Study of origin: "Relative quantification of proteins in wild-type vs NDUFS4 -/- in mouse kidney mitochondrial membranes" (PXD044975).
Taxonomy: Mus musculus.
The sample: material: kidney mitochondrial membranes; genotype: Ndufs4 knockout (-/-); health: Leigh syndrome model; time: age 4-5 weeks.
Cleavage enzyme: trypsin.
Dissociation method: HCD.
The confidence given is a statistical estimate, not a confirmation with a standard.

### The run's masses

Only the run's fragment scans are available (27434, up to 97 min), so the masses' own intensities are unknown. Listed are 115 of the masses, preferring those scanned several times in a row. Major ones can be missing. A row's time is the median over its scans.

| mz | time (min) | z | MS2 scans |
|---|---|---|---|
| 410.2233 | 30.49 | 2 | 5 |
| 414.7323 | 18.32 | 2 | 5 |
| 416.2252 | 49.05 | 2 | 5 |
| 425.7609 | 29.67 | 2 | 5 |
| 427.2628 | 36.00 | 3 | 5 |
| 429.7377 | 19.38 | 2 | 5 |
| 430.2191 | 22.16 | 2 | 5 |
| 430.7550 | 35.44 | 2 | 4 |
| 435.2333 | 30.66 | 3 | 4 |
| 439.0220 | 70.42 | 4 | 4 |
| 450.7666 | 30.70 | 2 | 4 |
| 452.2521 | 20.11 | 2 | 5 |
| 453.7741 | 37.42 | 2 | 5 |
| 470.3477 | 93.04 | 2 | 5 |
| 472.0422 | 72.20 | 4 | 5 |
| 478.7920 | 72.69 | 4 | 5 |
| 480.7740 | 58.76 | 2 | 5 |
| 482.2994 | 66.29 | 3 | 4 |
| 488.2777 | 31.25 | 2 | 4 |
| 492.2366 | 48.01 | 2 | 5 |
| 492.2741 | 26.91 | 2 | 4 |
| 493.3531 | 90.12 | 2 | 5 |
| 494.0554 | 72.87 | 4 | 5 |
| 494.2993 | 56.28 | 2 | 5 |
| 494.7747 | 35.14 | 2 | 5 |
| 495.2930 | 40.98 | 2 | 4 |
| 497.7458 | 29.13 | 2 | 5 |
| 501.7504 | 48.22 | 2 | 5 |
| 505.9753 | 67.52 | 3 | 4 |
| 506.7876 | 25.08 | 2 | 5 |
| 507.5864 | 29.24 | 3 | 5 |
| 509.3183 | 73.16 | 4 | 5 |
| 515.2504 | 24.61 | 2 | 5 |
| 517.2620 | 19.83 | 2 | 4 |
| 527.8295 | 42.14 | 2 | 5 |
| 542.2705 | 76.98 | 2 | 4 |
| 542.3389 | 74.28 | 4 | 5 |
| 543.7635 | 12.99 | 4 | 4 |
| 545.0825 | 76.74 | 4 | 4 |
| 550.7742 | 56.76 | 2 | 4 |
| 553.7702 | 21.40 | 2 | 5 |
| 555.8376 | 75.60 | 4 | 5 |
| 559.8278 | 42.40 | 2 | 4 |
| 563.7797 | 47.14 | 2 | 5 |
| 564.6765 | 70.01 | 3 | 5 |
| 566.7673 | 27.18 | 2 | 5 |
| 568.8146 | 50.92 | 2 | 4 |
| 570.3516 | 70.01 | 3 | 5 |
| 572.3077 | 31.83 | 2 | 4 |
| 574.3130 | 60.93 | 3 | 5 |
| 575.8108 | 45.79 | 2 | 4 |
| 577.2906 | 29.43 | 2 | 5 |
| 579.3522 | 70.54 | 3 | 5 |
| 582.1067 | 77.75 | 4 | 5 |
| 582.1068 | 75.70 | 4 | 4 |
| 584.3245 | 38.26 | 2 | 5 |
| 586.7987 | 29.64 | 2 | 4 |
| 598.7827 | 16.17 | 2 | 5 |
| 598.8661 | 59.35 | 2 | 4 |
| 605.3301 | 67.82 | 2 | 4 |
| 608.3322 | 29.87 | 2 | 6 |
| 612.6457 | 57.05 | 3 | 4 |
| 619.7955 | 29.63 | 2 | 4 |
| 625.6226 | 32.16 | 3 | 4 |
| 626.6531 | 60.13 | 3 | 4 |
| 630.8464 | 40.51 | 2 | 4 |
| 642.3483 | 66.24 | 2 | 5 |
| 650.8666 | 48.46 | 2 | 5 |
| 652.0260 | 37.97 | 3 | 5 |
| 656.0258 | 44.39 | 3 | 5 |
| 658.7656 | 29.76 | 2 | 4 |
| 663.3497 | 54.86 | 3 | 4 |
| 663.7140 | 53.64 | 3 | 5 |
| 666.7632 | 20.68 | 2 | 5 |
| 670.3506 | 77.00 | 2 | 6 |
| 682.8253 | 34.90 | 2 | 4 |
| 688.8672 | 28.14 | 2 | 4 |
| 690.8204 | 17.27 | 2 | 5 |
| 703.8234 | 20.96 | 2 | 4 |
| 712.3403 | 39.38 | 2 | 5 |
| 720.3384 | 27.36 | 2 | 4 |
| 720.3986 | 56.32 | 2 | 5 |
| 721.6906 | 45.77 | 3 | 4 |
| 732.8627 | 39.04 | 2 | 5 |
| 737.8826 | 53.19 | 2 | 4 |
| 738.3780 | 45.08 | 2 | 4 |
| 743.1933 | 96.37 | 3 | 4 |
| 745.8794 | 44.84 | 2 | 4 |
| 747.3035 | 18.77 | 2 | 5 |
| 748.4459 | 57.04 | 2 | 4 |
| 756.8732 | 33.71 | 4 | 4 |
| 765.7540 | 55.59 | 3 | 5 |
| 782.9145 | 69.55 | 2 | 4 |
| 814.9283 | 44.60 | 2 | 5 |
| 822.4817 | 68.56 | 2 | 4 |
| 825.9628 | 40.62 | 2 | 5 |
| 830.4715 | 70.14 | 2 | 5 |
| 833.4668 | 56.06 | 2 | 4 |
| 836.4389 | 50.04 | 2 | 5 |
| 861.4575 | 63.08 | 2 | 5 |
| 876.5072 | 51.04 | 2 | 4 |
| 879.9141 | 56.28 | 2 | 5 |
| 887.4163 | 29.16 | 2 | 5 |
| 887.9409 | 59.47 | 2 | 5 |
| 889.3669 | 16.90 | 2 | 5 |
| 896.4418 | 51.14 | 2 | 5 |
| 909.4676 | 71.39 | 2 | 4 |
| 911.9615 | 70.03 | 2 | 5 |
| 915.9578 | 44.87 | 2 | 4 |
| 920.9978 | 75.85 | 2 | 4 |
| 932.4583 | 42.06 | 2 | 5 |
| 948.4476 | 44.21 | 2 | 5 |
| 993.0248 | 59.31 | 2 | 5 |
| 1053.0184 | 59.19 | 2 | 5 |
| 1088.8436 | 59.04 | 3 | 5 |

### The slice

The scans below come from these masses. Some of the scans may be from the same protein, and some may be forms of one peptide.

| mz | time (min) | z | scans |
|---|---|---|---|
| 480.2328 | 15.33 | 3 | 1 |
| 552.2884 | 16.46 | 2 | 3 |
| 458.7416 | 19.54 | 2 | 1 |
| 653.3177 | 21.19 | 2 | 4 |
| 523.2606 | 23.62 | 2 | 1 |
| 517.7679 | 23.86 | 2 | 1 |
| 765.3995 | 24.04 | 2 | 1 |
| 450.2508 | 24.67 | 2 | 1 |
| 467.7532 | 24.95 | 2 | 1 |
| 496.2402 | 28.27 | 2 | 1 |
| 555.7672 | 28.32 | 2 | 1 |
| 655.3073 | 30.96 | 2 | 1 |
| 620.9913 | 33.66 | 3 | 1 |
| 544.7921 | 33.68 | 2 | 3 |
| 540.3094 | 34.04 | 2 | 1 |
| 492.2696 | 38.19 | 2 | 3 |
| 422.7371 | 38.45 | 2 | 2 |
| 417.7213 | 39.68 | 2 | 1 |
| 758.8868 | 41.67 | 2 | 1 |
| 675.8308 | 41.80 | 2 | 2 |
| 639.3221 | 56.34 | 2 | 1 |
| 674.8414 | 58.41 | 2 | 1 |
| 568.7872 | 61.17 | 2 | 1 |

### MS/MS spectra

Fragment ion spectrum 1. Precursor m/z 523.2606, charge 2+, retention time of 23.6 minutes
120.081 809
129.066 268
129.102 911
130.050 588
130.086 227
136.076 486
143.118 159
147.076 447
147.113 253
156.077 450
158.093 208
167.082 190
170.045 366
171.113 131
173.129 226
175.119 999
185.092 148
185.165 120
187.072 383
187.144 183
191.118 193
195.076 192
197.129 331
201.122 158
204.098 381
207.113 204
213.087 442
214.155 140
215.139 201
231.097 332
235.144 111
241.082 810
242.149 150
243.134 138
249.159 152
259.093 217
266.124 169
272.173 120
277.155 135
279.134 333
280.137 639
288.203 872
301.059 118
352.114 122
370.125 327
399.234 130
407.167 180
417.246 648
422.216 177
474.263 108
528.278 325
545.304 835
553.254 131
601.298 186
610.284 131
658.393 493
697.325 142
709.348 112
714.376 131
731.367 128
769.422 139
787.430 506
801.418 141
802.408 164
Annotated peaks:
- y1, 175.119
- y2, 288.203
- y3, 417.246
- y4, 545.304
- y5, 658.393
- y6, 787.430
- b2, 259.093
- y1-NH3, 158.093
- y3-H2O, 399.234
- y4-NH3, 528.278
- y6-H2O, 769.422
- b2-H2O, 241.082
- b3-H2O, 370.125
- a2, 231.097
Candidates:
- EEELQEIR | high
Source protein: NADPH-dependent 3-keto-steroid reductase Hsd3b4 (Hsd3b4, Q61767) (or a close relative)

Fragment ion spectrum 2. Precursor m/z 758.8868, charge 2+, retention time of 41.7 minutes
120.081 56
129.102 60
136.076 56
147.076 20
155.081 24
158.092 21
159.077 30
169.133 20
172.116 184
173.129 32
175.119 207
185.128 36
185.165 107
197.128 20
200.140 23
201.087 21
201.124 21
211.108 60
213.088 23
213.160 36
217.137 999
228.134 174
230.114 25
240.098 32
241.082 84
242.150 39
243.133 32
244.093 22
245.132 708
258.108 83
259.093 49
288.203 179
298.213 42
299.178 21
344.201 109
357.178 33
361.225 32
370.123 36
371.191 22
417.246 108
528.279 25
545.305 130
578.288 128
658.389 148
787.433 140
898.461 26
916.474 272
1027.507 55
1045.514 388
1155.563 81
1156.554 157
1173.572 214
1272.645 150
Against scan 1, the neutral mass is about 471.25 Da heavier. The peaks in common include that scan's y1, y2, y3, y4, y5 and y6.
Annotated peaks:
- y1, 175.119
- y2, 288.203
- y3, 417.246
- y4, 545.305
- y5, 658.389
- y6, 787.433
- y7, 916.474
- y8, 1045.514
- y9, 1173.572
- y10, 1272.645
- b2, 245.132
- b3, 344.201
- y1-NH3, 158.092
- y4-NH3, 528.279
- y7-H2O, 898.461
- y8-H2O, 1027.507
- y9-H2O, 1155.563
- y9-NH3, 1156.554
- y9-H2O++, 578.288
- a2, 217.137
- internal-LV-CO, 185.165
- internal-VQ-CO, 200.140
- internal-LV, 213.160
- internal-VQ, 228.134
- internal-QE-CO, 230.114
- internal-QE-H2O, 240.098
- internal-EE-H2O, 241.082
- internal-LQ, 242.150
- internal-EL, 243.133
- internal-QE, 258.108
- internal-EE, 259.093
- internal-VQE, 357.178
- internal-ELQ, 371.191
Candidates:
- MLVQEEELQEIR | very high
Source protein: NADPH-dependent 3-keto-steroid reductase Hsd3b4 (Hsd3b4, Q61767) (or a close relative)

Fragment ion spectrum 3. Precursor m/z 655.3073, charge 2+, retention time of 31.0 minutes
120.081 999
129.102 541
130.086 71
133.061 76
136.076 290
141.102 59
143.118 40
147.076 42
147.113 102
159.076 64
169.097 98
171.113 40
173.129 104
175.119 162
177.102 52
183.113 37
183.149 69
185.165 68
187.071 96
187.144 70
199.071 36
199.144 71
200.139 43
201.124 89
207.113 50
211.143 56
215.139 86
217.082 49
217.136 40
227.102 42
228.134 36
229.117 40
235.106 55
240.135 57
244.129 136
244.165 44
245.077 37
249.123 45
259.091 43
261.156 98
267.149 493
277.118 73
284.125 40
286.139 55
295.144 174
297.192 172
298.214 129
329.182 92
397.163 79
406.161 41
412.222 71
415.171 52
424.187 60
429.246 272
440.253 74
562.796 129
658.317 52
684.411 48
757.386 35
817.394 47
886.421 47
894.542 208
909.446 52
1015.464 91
Annotated peaks:
- y1, 133.061
- y2, 261.156
- y4, 429.246
- y6, 658.317
- y7, 757.386
- y8, 886.421
- y9, 1015.464
- b2, 295.144
- b3, 424.187
- y2-NH3, 244.129
- y4-NH3, 412.222
- a2, 267.149
- internal-DPA, 284.125
- internal-PAK, 297.192
- internal-FEE, 406.161
- Imm-F, 120.081
Candidates:
- FFEEVNDPAKN | very high
Source protein: Very long-chain specific acyl-CoA dehydrogenase, mitochondrial (Acadvl, P50544)

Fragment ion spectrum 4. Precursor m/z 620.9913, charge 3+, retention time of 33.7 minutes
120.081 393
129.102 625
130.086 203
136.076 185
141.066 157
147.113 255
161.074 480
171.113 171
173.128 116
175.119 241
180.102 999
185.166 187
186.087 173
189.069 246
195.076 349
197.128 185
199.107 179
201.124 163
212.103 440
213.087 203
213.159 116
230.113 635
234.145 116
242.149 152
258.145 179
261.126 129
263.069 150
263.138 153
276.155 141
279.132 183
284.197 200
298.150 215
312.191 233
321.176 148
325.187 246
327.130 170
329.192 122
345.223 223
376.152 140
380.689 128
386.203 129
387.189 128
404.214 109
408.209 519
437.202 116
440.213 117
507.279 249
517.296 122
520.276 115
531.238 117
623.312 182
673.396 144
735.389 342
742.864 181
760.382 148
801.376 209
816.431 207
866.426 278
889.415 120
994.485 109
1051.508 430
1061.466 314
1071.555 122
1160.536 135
Annotated peaks:
- y1, 147.113
- y2, 276.155
- y3, 404.214
- y4, 517.296
- y9, 1071.555
- y14++, 816.431
- b2, 230.113
- y1-H2O, 129.102
- y1-NH3, 130.086
- y2-H2O, 258.145
- y3-H2O, 386.203
- y3-NH3, 387.189
- b2-H2O, 212.103
- b2-NH3, 213.087
- Imm-F, 120.081
Candidates:
- TQFGDKIHNFGVIQEK | very high
Source protein: Very long-chain specific acyl-CoA dehydrogenase, mitochondrial (Acadvl, P50544)
Another precursor seems to contribute: IM[Oxidation]DPNIVGNEHYDVAR, charge 3, m/z 620.30; its peaks: y1 175.119, b2 261.126, y3 345.223, b3 376.152, y5 623.312, y7 889.415

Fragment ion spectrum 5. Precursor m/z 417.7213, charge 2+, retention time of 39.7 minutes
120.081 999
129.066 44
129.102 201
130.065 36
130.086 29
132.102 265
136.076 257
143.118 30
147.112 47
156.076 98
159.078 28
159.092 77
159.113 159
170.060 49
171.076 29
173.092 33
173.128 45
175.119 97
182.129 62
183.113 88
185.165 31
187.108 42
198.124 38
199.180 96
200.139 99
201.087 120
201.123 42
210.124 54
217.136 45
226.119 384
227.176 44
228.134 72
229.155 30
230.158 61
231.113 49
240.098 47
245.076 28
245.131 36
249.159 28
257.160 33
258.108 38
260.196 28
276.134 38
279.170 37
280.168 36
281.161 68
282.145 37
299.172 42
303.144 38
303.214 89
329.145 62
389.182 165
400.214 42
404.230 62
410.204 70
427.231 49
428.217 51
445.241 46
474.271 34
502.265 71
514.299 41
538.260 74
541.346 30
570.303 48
Annotated peaks:
- y1, 132.102
- y2, 279.170
- b2, 228.134
- b3, 299.172
- b4, 428.217
- b2-H2O, 210.124
- b3-H2O, 281.161
- b3-NH3, 282.145
- b4-H2O, 410.204
- b5-H2O, 538.260
- a2, 200.139
- internal-AEQ, 329.145
- Imm-F, 120.081
Candidates:
- QVAEQFL | high
Source protein: Cytochrome b-c1 complex subunit 2, mitochondrial (Uqcrc2, Q9DB77)

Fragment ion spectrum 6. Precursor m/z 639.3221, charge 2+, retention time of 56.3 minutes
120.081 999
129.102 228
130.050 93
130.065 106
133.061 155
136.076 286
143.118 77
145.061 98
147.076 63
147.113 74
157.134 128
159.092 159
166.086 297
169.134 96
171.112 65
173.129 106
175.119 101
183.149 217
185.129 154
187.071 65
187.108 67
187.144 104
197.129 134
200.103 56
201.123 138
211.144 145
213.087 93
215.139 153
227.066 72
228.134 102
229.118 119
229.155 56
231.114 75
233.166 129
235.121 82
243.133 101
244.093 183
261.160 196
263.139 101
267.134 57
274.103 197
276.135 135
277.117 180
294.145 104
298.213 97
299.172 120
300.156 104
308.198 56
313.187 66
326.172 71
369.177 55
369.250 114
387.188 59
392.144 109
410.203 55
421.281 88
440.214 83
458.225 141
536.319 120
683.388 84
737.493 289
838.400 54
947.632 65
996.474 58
Annotated peaks:
- y1, 166.086
- y2, 294.145
- b2, 145.061
- b3, 274.103
- b4, 387.188
- b5, 458.225
- y2-H2O, 276.135
- y2-NH3, 277.117
- y3-NH3, 392.144
- b4-H2O, 369.177
- b5-H2O, 440.214
- internal-AVQ, 299.172
- internal-GEL, 300.156
- internal-QAL, 313.187
- Imm-F, 120.081
Candidates:
- SGELAVQALDQF | very high
Source protein: Very long-chain specific acyl-CoA dehydrogenase, mitochondrial (Acadvl, P50544)

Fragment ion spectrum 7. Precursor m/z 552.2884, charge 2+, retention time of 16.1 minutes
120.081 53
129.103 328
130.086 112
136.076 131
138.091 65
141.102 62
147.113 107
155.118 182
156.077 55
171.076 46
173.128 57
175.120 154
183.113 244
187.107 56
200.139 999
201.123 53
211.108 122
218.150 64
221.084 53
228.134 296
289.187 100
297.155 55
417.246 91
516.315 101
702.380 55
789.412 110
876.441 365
Annotated peaks:
- y1, 147.113
- y2, 218.150
- y3, 289.187
- y4, 417.246
- y5, 516.315
- y7, 702.380
- y8, 789.412
- y9, 876.441
- b2, 228.134
- y1-H2O, 129.103
- y1-NH3, 130.086
- y2-NH3, 201.123
- b2-NH3, 211.108
- b3-H2O, 297.155
- a2, 200.139
Candidates:
- NLSSADVQAAK | very high
Source protein: Cytochrome b-c1 complex subunit 2, mitochondrial (Uqcrc2, Q9DB77)

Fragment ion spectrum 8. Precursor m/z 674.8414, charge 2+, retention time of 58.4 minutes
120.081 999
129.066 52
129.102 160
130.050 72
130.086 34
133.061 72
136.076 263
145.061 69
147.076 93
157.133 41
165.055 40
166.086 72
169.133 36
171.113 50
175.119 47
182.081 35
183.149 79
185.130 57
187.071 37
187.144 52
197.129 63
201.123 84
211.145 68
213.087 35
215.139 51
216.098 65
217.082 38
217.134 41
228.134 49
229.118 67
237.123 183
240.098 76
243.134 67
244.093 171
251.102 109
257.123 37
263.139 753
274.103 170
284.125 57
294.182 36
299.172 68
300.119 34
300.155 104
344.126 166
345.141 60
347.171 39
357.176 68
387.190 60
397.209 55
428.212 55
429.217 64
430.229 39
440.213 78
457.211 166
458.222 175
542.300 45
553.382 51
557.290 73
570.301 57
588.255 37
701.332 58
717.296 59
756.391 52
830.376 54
Compared with scan 6, the neutral mass is about 71.04 Da heavier. Shared peaks include that scan's b2, b3, b4 and b5. Shifted by that mass: that scan's y1 to 237.123 (y2 here).
Annotated peaks:
- y2, 237.123
- b2, 145.061
- b3, 274.103
- b4, 387.190
- b5, 458.222
- b6, 557.290
- b8, 756.391
- y3-H2O, 347.171
- b5-H2O, 440.213
- a5, 430.229
- internal-AVQ, 299.172
- internal-GEL, 300.155
- internal-LDQ, 357.176
- internal-QALD, 428.212
- Imm-F, 120.081
Candidates:
- SGELAVQALDQFA | very high
Source protein: Very long-chain specific acyl-CoA dehydrogenase, mitochondrial (Acadvl, P50544)

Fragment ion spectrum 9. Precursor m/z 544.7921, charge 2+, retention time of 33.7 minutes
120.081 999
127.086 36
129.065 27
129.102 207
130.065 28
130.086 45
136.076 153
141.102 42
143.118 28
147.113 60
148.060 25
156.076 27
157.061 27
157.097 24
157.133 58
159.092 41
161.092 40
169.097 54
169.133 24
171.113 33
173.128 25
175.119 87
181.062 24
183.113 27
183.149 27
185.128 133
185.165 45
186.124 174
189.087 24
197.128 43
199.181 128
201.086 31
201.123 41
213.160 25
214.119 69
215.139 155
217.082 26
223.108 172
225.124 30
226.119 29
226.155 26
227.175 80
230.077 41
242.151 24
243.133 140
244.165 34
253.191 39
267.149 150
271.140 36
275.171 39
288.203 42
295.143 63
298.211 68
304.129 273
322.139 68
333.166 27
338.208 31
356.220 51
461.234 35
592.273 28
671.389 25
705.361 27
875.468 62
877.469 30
Annotated peaks:
- y1, 147.113
- y3, 275.171
- y5, 461.234
- y6, 592.273
- y7, 705.361
- y9, 875.468
- b2, 214.119
- b3, 271.140
- y1-H2O, 129.102
- y1-NH3, 130.086
- a2, 186.124
Candidates:
- NVGLLMGEAGK | high
Source protein: Very long-chain specific acyl-CoA dehydrogenase, mitochondrial (Acadvl, P50544)

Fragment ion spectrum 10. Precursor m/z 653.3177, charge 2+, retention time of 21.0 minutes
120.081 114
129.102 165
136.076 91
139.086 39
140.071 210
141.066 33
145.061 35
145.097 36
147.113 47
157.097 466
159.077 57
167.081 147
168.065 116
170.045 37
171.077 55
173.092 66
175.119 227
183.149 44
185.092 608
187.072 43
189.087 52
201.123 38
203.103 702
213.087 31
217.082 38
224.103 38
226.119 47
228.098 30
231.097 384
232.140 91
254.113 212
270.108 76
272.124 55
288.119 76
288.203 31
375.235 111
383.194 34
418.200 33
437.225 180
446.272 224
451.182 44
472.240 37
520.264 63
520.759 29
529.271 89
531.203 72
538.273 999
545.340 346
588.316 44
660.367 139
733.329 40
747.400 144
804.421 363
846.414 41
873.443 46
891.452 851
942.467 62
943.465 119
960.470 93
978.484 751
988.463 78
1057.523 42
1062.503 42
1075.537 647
Annotated peaks:
- y1, 175.119
- y2, 288.203
- y3, 375.235
- y4, 446.272
- y5, 545.340
- y6, 660.367
- y7, 747.400
- y8, 804.421
- y9, 891.452
- y10, 978.484
- y11, 1075.537
- y11++, 538.273
- b2, 231.097
- y9-H2O, 873.443
- y9-H2O++, 437.225
- y10-H2O, 960.470
- y11-H2O, 1057.523
- y11-H2O++, 529.271
- b2-H2O, 213.087
- a2, 203.103
- internal-AS-H2O, 141.066
- internal-SG, 145.061
- internal-PS-CO, 157.097
- internal-AS, 159.077
- internal-PS-H2O, 167.081
- internal-PS, 185.092
- internal-SI, 201.123
- internal-PSS-H2O, 254.113
- internal-PSS, 272.124
- internal-PSSGSD, 531.203
Candidates:
- TEPSSGSDVASIR | very high
Source protein: Very long-chain specific acyl-CoA dehydrogenase, mitochondrial (Acadvl, P50544)

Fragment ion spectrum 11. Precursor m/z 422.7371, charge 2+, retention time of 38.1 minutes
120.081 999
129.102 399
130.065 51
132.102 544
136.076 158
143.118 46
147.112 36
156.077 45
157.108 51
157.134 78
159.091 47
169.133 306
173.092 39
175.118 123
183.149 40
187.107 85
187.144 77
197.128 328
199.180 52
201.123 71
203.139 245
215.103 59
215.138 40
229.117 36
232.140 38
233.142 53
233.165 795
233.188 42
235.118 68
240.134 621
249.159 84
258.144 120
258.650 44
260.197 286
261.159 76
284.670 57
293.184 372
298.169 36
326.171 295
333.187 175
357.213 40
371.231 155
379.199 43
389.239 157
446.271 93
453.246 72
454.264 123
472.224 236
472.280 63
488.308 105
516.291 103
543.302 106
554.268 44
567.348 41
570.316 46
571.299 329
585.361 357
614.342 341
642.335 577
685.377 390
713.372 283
Annotated peaks:
- y1, 132.102
- y2, 203.139
- b4, 571.299
- b5, 642.335
- b6, 713.372
- b4-NH3, 554.268
- a4, 543.302
- a5, 614.342
- a6, 685.377
- Imm-W, 159.091
Candidates:
- RWEVAAL | high
Source protein: Cytochrome b-c1 complex subunit 2, mitochondrial (Uqcrc2, Q9DB77)

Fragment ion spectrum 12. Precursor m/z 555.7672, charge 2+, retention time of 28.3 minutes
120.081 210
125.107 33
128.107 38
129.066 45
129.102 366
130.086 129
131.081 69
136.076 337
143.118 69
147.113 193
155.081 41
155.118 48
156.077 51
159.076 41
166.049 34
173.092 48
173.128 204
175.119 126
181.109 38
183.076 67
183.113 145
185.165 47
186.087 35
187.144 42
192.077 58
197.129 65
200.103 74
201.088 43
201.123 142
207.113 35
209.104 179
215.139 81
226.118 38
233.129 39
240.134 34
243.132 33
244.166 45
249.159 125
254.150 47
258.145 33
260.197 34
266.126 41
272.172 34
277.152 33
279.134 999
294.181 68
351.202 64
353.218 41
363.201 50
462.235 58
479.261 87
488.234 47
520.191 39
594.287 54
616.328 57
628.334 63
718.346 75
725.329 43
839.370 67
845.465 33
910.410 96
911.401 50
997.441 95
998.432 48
Annotated peaks:
- y1, 147.113
- y2, 294.181
- y3, 351.202
- y4, 479.261
- y5, 594.287
- y6, 725.329
- y7, 839.370
- y8, 910.410
- y9, 997.441
- b2, 201.123
- y1-H2O, 129.102
- y1-NH3, 130.086
- y2-NH3, 277.152
- y4-NH3, 462.235
- b2-H2O, 183.113
- b3-H2O, 254.150
- a2, 173.128
- a3, 244.166
- Imm-F, 120.081
Candidates:
- LSANMDQGFK | very high
Source protein: Very long-chain specific acyl-CoA dehydrogenase, mitochondrial (Acadvl, P50544)

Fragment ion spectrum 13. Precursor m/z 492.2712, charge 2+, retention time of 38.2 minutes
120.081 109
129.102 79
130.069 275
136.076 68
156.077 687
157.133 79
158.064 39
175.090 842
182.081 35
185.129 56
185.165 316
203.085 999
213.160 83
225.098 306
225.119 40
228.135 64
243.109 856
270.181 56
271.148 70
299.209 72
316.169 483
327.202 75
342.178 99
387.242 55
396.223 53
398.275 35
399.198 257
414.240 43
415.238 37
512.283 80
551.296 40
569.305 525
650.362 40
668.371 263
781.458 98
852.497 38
Annotated peaks:
- y1, 156.077
- y2, 243.109
- y3, 342.178
- y4, 399.198
- y5, 512.283
- y6, 569.305
- y7, 668.371
- y8, 781.458
- y9, 852.497
- b2, 203.085
- b3, 316.169
- b4, 415.238
- y2-H2O, 225.098
- y6-H2O, 551.296
- y7-H2O, 650.362
- a2, 175.090
- a4, 387.242
- internal-AL-CO, 157.133
- internal-AL, 185.129
- internal-LV-CO, 185.165
- internal-LV, 213.160
- internal-GLG, 228.135
- internal-LVG, 270.181
- internal-VGLG, 327.202
Candidates:
- MALVGLGVSH | very high
Source protein: Cytochrome b-c1 complex subunit 2, mitochondrial (Uqcrc2, Q9DB77)

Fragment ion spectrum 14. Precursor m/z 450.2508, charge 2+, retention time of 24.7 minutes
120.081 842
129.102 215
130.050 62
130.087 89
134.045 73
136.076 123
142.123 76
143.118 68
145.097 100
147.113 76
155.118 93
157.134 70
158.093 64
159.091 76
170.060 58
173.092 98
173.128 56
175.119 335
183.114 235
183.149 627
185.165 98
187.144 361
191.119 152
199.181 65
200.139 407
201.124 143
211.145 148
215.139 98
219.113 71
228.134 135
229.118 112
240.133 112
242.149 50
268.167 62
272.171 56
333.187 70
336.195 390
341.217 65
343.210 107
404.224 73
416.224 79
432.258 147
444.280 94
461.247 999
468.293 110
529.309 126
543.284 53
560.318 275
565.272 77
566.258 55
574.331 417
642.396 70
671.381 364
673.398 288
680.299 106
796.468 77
Annotated peaks:
- y1, 175.119
- y3, 333.187
- y4, 404.224
- y5, 461.247
- y6, 574.331
- y7, 671.381
- y7++, 336.195
- b2, 229.118
- y1-NH3, 158.093
- a2, 201.124
- internal-LGA, 242.149
- internal-PLG, 268.167
Candidates:
- IDPLGAASR | very high
Source protein: NADPH-dependent 3-keto-steroid reductase Hsd3b4 (Hsd3b4, Q61767) (or a close relative)

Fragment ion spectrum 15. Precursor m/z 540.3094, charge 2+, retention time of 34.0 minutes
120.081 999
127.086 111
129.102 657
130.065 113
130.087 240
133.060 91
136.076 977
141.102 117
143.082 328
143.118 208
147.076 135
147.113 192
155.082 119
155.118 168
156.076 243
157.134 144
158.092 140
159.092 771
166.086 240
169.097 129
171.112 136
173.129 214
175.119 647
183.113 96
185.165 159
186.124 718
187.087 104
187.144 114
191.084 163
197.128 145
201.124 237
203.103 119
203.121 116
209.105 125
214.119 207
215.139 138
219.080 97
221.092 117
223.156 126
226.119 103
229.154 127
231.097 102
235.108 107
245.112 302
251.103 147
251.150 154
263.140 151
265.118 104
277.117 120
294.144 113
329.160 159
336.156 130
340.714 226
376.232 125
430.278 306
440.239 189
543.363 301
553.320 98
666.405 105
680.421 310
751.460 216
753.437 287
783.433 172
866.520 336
Annotated peaks:
- y1, 175.119
- y4, 430.278
- y5, 543.363
- y6, 680.421
- y6++, 340.714
- y7, 751.460
- y7++, 376.232
- b2, 143.082
- b3, 329.160
- y1-NH3, 158.092
- Imm-W, 159.092
Candidates:
- AAWAHILAAR | very high
Source protein: NADPH-dependent 3-keto-steroid reductase Hsd3b4 (Hsd3b4, Q61767) (or a close relative)

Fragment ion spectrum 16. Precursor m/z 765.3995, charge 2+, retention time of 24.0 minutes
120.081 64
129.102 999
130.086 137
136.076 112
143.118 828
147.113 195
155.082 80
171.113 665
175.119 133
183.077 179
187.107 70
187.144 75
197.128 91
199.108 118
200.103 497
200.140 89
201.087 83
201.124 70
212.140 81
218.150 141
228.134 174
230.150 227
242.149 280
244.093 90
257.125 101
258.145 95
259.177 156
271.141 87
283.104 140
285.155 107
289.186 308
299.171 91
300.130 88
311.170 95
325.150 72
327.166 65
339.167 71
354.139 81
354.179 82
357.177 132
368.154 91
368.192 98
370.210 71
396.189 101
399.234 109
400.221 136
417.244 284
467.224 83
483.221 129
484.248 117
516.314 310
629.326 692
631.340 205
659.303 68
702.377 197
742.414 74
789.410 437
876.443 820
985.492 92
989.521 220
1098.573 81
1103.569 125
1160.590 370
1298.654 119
Against scan 7, the neutral mass is about 426.22 Da heavier. The peaks in common include scan 7's y1, y2, y3, y4, y5, y7, y8 and y9.
Annotated peaks:
- y1, 147.113
- y2, 218.150
- y3, 289.186
- y4, 417.244
- y5, 516.314
- y6, 631.340
- y7, 702.377
- y8, 789.410
- y9, 876.443
- y10, 989.521
- y11, 1103.569
- y12, 1160.590
- b2, 171.113
- b3, 242.149
- b4, 370.210
- y1-H2O, 129.102
- y1-NH3, 130.086
- y2-H2O, 200.140
- y2-NH3, 201.124
- y4-H2O, 399.234
- y4-NH3, 400.221
- a2, 143.118
- internal-AQ, 200.103
- internal-NL, 228.134
- internal-AQG, 257.125
- internal-QAA, 271.141
- internal-GNL, 285.155
- internal-VAQ, 299.171
- internal-QGN, 300.130
Candidates:
- AVAQGNLSSADVQAAK | very high
Source protein: Cytochrome b-c1 complex subunit 2, mitochondrial (Uqcrc2, Q9DB77)

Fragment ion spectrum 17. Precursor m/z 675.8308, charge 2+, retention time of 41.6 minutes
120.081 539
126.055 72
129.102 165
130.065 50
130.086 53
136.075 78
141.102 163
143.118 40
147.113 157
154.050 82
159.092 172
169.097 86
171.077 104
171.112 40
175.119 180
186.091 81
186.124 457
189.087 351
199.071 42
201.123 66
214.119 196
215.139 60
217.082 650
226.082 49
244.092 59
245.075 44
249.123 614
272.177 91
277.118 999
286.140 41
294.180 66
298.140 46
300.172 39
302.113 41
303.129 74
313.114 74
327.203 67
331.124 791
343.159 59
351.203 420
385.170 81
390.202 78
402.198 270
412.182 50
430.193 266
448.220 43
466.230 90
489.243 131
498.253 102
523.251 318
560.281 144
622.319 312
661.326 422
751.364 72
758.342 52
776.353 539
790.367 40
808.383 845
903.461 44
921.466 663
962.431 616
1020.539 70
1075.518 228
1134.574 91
Annotated peaks:
- y1, 147.113
- y2, 294.180
- y3, 351.203
- y4, 466.230
- y5, 523.251
- y6, 622.319
- y7, 751.364
- y8, 808.383
- y9, 921.466
- y10, 1020.539
- y11, 1134.574
- b2, 217.082
- b3, 331.124
- b4, 430.193
- y1-H2O, 129.102
- y1-NH3, 130.086
- y4-H2O, 448.220
- y8-H2O, 790.367
- y9-H2O, 903.461
- b2-H2O, 199.071
- b3-H2O, 313.114
- b4-H2O, 412.182
- a2, 189.087
- a3, 303.129
- a4, 402.198
- internal-LG-CO, 143.118
- internal-LG, 171.112
- internal-NV-CO, 186.124
- internal-NV, 214.119
- internal-EN-H2O, 226.082
- internal-EN, 244.092
- internal-GEV, 286.140
- internal-NVL, 327.203
- internal-ENV, 343.159
- Imm-F, 120.081
Candidates:
- SENVLGEVGDGFK | very high
Source protein: Very long-chain specific acyl-CoA dehydrogenase, mitochondrial (Acadvl, P50544)

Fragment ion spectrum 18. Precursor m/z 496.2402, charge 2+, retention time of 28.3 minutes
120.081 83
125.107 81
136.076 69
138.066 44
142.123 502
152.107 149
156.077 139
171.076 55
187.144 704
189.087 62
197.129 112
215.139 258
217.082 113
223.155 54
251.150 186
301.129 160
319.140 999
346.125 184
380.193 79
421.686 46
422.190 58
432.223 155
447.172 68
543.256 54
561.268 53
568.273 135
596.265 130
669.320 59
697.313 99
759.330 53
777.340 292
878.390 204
Annotated peaks:
- y2, 319.140
- y3, 432.223
- y4, 561.268
- y6, 777.340
- y7, 878.390
- b2, 215.139
- y2-H2O, 301.129
- y4-H2O, 543.256
- y6-H2O, 759.330
- b2-H2O, 197.129
- a2, 187.144
- internal-TS-H2O, 171.076
- internal-TS, 189.087
- internal-SE, 217.082
- internal-LH-CO, 223.155
- internal-LH, 251.150
- internal-SEE, 346.125
- internal-ELH, 380.193
- internal-TSEE, 447.172
- Imm-Y, 136.076
Candidates:
- ITSEELHY | very high
Source protein: Cytochrome b-c1 complex subunit 2, mitochondrial (Uqcrc2, Q9DB77)

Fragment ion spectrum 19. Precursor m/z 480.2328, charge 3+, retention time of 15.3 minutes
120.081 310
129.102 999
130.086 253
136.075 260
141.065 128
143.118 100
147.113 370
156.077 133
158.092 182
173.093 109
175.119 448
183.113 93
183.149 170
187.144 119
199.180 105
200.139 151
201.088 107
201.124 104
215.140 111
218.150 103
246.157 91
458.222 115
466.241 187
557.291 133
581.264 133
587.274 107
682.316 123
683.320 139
Annotated peaks:
- y1, 175.119
- y3, 466.241
- y4, 581.264
- y5, 682.316
- b4, 458.222
- b5, 557.291
- y1-NH3, 158.092
- Imm-Y, 136.075
Candidates:
- KEEAVAETDQYR | very high
Source protein: V-type proton ATPase subunit G 3 (Atp6v1g3, Q8BMC1)

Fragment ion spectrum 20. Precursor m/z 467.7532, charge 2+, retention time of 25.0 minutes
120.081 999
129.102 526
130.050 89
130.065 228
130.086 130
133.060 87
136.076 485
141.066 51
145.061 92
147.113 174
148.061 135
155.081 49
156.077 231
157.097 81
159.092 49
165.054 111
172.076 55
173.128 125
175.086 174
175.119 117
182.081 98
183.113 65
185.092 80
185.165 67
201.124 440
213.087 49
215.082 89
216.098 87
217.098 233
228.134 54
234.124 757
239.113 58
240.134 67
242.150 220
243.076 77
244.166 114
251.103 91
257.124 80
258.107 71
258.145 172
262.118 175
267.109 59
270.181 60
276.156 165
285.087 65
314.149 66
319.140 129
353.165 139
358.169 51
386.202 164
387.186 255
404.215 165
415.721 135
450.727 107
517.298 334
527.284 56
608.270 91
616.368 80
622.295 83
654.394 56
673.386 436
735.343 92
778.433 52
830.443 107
Compared with scan 4, this peptide measures about 926.46 Da lighter. The peaks in common include that scan's y1, y2, y3 and y4.
Annotated peaks:
- y1, 147.113
- y2, 276.156
- y3, 404.215
- y4, 517.298
- y5, 616.368
- y6, 673.386
- b2, 262.118
- b3, 319.140
- y1-H2O, 129.102
- y1-NH3, 130.086
- y2-H2O, 258.145
- y3-H2O, 386.202
- y3-NH3, 387.186
- a2, 234.124
- internal-GV, 157.097
- internal-IQ, 242.150
- internal-QE, 258.107
- internal-GVI, 270.181
- Imm-F, 120.081
Candidates:
- NFGVIQEK | very high
Source protein: Very long-chain specific acyl-CoA dehydrogenase, mitochondrial (Acadvl, P50544)

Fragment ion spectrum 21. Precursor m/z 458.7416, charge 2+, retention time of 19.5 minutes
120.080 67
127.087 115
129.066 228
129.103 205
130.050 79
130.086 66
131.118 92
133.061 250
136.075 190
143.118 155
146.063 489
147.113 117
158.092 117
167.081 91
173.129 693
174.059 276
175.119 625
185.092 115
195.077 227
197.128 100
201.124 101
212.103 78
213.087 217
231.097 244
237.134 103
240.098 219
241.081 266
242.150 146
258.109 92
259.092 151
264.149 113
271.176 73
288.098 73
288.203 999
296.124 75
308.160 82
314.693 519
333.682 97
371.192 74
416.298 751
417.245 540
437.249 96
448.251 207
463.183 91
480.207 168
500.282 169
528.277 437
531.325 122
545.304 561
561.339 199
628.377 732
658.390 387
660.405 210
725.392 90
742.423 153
Relative to scan 1, this peptide measures about 129.04 Da lighter. The peaks in common include that scan's b2, y1, y2, y3, y4 and y5.
Annotated peaks:
- y1, 175.119
- y2, 288.203
- y3, 417.245
- y4, 545.304
- y5, 658.390
- b2, 259.092
- y1-NH3, 158.092
- y2-NH3, 271.176
- y4-NH3, 528.277
- y4-H2O++, 264.149
- b2-H2O, 241.081
- a2, 231.097
- internal-ELQ, 371.192
Candidates:
- EELQEIR | high
Source protein: NADPH-dependent 3-keto-steroid reductase Hsd3b4 (Hsd3b4, Q61767) (or a close relative)

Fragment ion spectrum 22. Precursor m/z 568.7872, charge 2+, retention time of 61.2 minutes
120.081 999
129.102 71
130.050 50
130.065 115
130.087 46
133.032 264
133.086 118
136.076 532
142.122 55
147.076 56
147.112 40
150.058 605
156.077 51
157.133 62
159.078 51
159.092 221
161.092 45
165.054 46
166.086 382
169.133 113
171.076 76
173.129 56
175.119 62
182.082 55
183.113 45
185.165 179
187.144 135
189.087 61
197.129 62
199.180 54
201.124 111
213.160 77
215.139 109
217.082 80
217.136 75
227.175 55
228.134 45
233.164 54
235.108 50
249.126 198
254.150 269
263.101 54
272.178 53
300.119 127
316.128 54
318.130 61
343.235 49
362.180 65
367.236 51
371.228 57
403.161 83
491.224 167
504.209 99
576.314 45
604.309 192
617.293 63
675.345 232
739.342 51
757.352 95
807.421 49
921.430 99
Annotated peaks:
- y1, 150.058
- y2, 249.126
- b2, 189.087
- b3, 318.130
- b4, 504.209
- b5, 617.293
- b2-H2O, 171.076
- b3-H2O, 300.119
- b7-H2O, 757.352
- a2, 161.092
- internal-GTLV, 371.228
- internal-SEW, 403.161
- Imm-W, 159.092
Candidates:
- TSEWIGTLVM | very high
Source protein: NADPH-dependent 3-keto-steroid reductase Hsd3b4 (Hsd3b4, Q61767)

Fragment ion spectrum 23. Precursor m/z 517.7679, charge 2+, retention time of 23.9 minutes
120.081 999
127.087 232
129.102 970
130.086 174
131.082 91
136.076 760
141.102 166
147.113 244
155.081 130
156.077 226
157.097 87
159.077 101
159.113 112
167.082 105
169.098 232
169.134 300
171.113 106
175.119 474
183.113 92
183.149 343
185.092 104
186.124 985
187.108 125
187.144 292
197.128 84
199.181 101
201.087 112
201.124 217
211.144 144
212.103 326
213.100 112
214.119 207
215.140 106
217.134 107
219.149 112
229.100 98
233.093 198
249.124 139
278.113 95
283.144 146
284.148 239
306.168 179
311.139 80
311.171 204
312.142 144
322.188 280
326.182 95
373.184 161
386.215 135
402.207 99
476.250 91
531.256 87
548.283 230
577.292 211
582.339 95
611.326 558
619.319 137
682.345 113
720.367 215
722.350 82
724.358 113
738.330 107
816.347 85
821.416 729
Annotated peaks:
- y1, 175.119
- y2, 322.188
- y4, 548.283
- y5, 619.319
- y6, 720.367
- y7, 821.416
- b2, 214.119
- y4-NH3, 531.256
- y7-H2O++, 402.207
- a2, 186.124
- Imm-F, 120.081
Candidates:
- NVTTAPEFR | very high
Source protein: Cytochrome b-c1 complex subunit 2, mitochondrial (Uqcrc2, Q9DB77)

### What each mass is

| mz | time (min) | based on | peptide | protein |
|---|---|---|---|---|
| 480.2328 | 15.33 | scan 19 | KEEAVAETDQYR | Atp6v1g3 |
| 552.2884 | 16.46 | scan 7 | NLSSADVQAAK | Uqcrc2 |
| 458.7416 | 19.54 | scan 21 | EELQEIR | Hsd3b4 (or a close relative) |
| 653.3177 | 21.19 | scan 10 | TEPSSGSDVASIR | Acadvl |
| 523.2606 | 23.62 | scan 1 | EEELQEIR | Hsd3b4 (or a close relative) |
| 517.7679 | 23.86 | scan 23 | NVTTAPEFR | Uqcrc2 |
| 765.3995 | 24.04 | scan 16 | AVAQGNLSSADVQAAK | Uqcrc2 |
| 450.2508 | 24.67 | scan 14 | IDPLGAASR | Hsd3b4 (or a close relative) |
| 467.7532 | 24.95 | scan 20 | NFGVIQEK | Acadvl |
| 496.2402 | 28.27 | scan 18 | ITSEELHY | Uqcrc2 |
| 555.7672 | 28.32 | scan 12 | LSANMDQGFK | Acadvl |
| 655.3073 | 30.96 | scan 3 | FFEEVNDPAKN | Acadvl |
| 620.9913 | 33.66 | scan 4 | TQFGDKIHNFGVIQEK | Acadvl |
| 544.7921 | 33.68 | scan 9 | NVGLLMGEAGK | Acadvl |
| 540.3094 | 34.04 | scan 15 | AAWAHILAAR | Hsd3b4 (or a close relative) |
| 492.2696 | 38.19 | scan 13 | MALVGLGVSH | Uqcrc2 |
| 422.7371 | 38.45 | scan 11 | RWEVAAL | Uqcrc2 |
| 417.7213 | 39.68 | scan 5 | QVAEQFL | Uqcrc2 |
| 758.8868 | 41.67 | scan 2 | MLVQEEELQEIR | Hsd3b4 (or a close relative) |
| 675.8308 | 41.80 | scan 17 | SENVLGEVGDGFK | Acadvl |
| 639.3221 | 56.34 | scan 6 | SGELAVQALDQF | Acadvl |
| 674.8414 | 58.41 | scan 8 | SGELAVQALDQFA | Acadvl |
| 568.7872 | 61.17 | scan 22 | TSEWIGTLVM | Hsd3b4 |

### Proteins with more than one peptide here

- Scans 1, 2, 14, 15, 21 and 22: 6 peptides of NADPH-dependent 3-keto-steroid reductase Hsd3b4 (Hsd3b4, Q61767). These scans cover residues 22-33, 86-94, 229-238 and 353-362 of its 373 residues. 5 of the peptides could also come from a close relative.
- Scans 3, 4, 6, 8, 9, 10, 12, 17 and 20: 9 peptides of Very long-chain specific acyl-CoA dehydrogenase, mitochondrial (Acadvl, P50544). These scans cover residues 113-123, 218-230, 320-332, 368-383, 401-410, 498-508 and 533-545 of its 656 residues.
- Scans 5, 7, 11, 13, 16, 18 and 23: 7 peptides of Cytochrome b-c1 complex subunit 2, mitochondrial (Uqcrc2, Q9DB77). These scans cover residues 139-154, 200-207, 218-227, 232-238 and 360-375 of its 453 residues.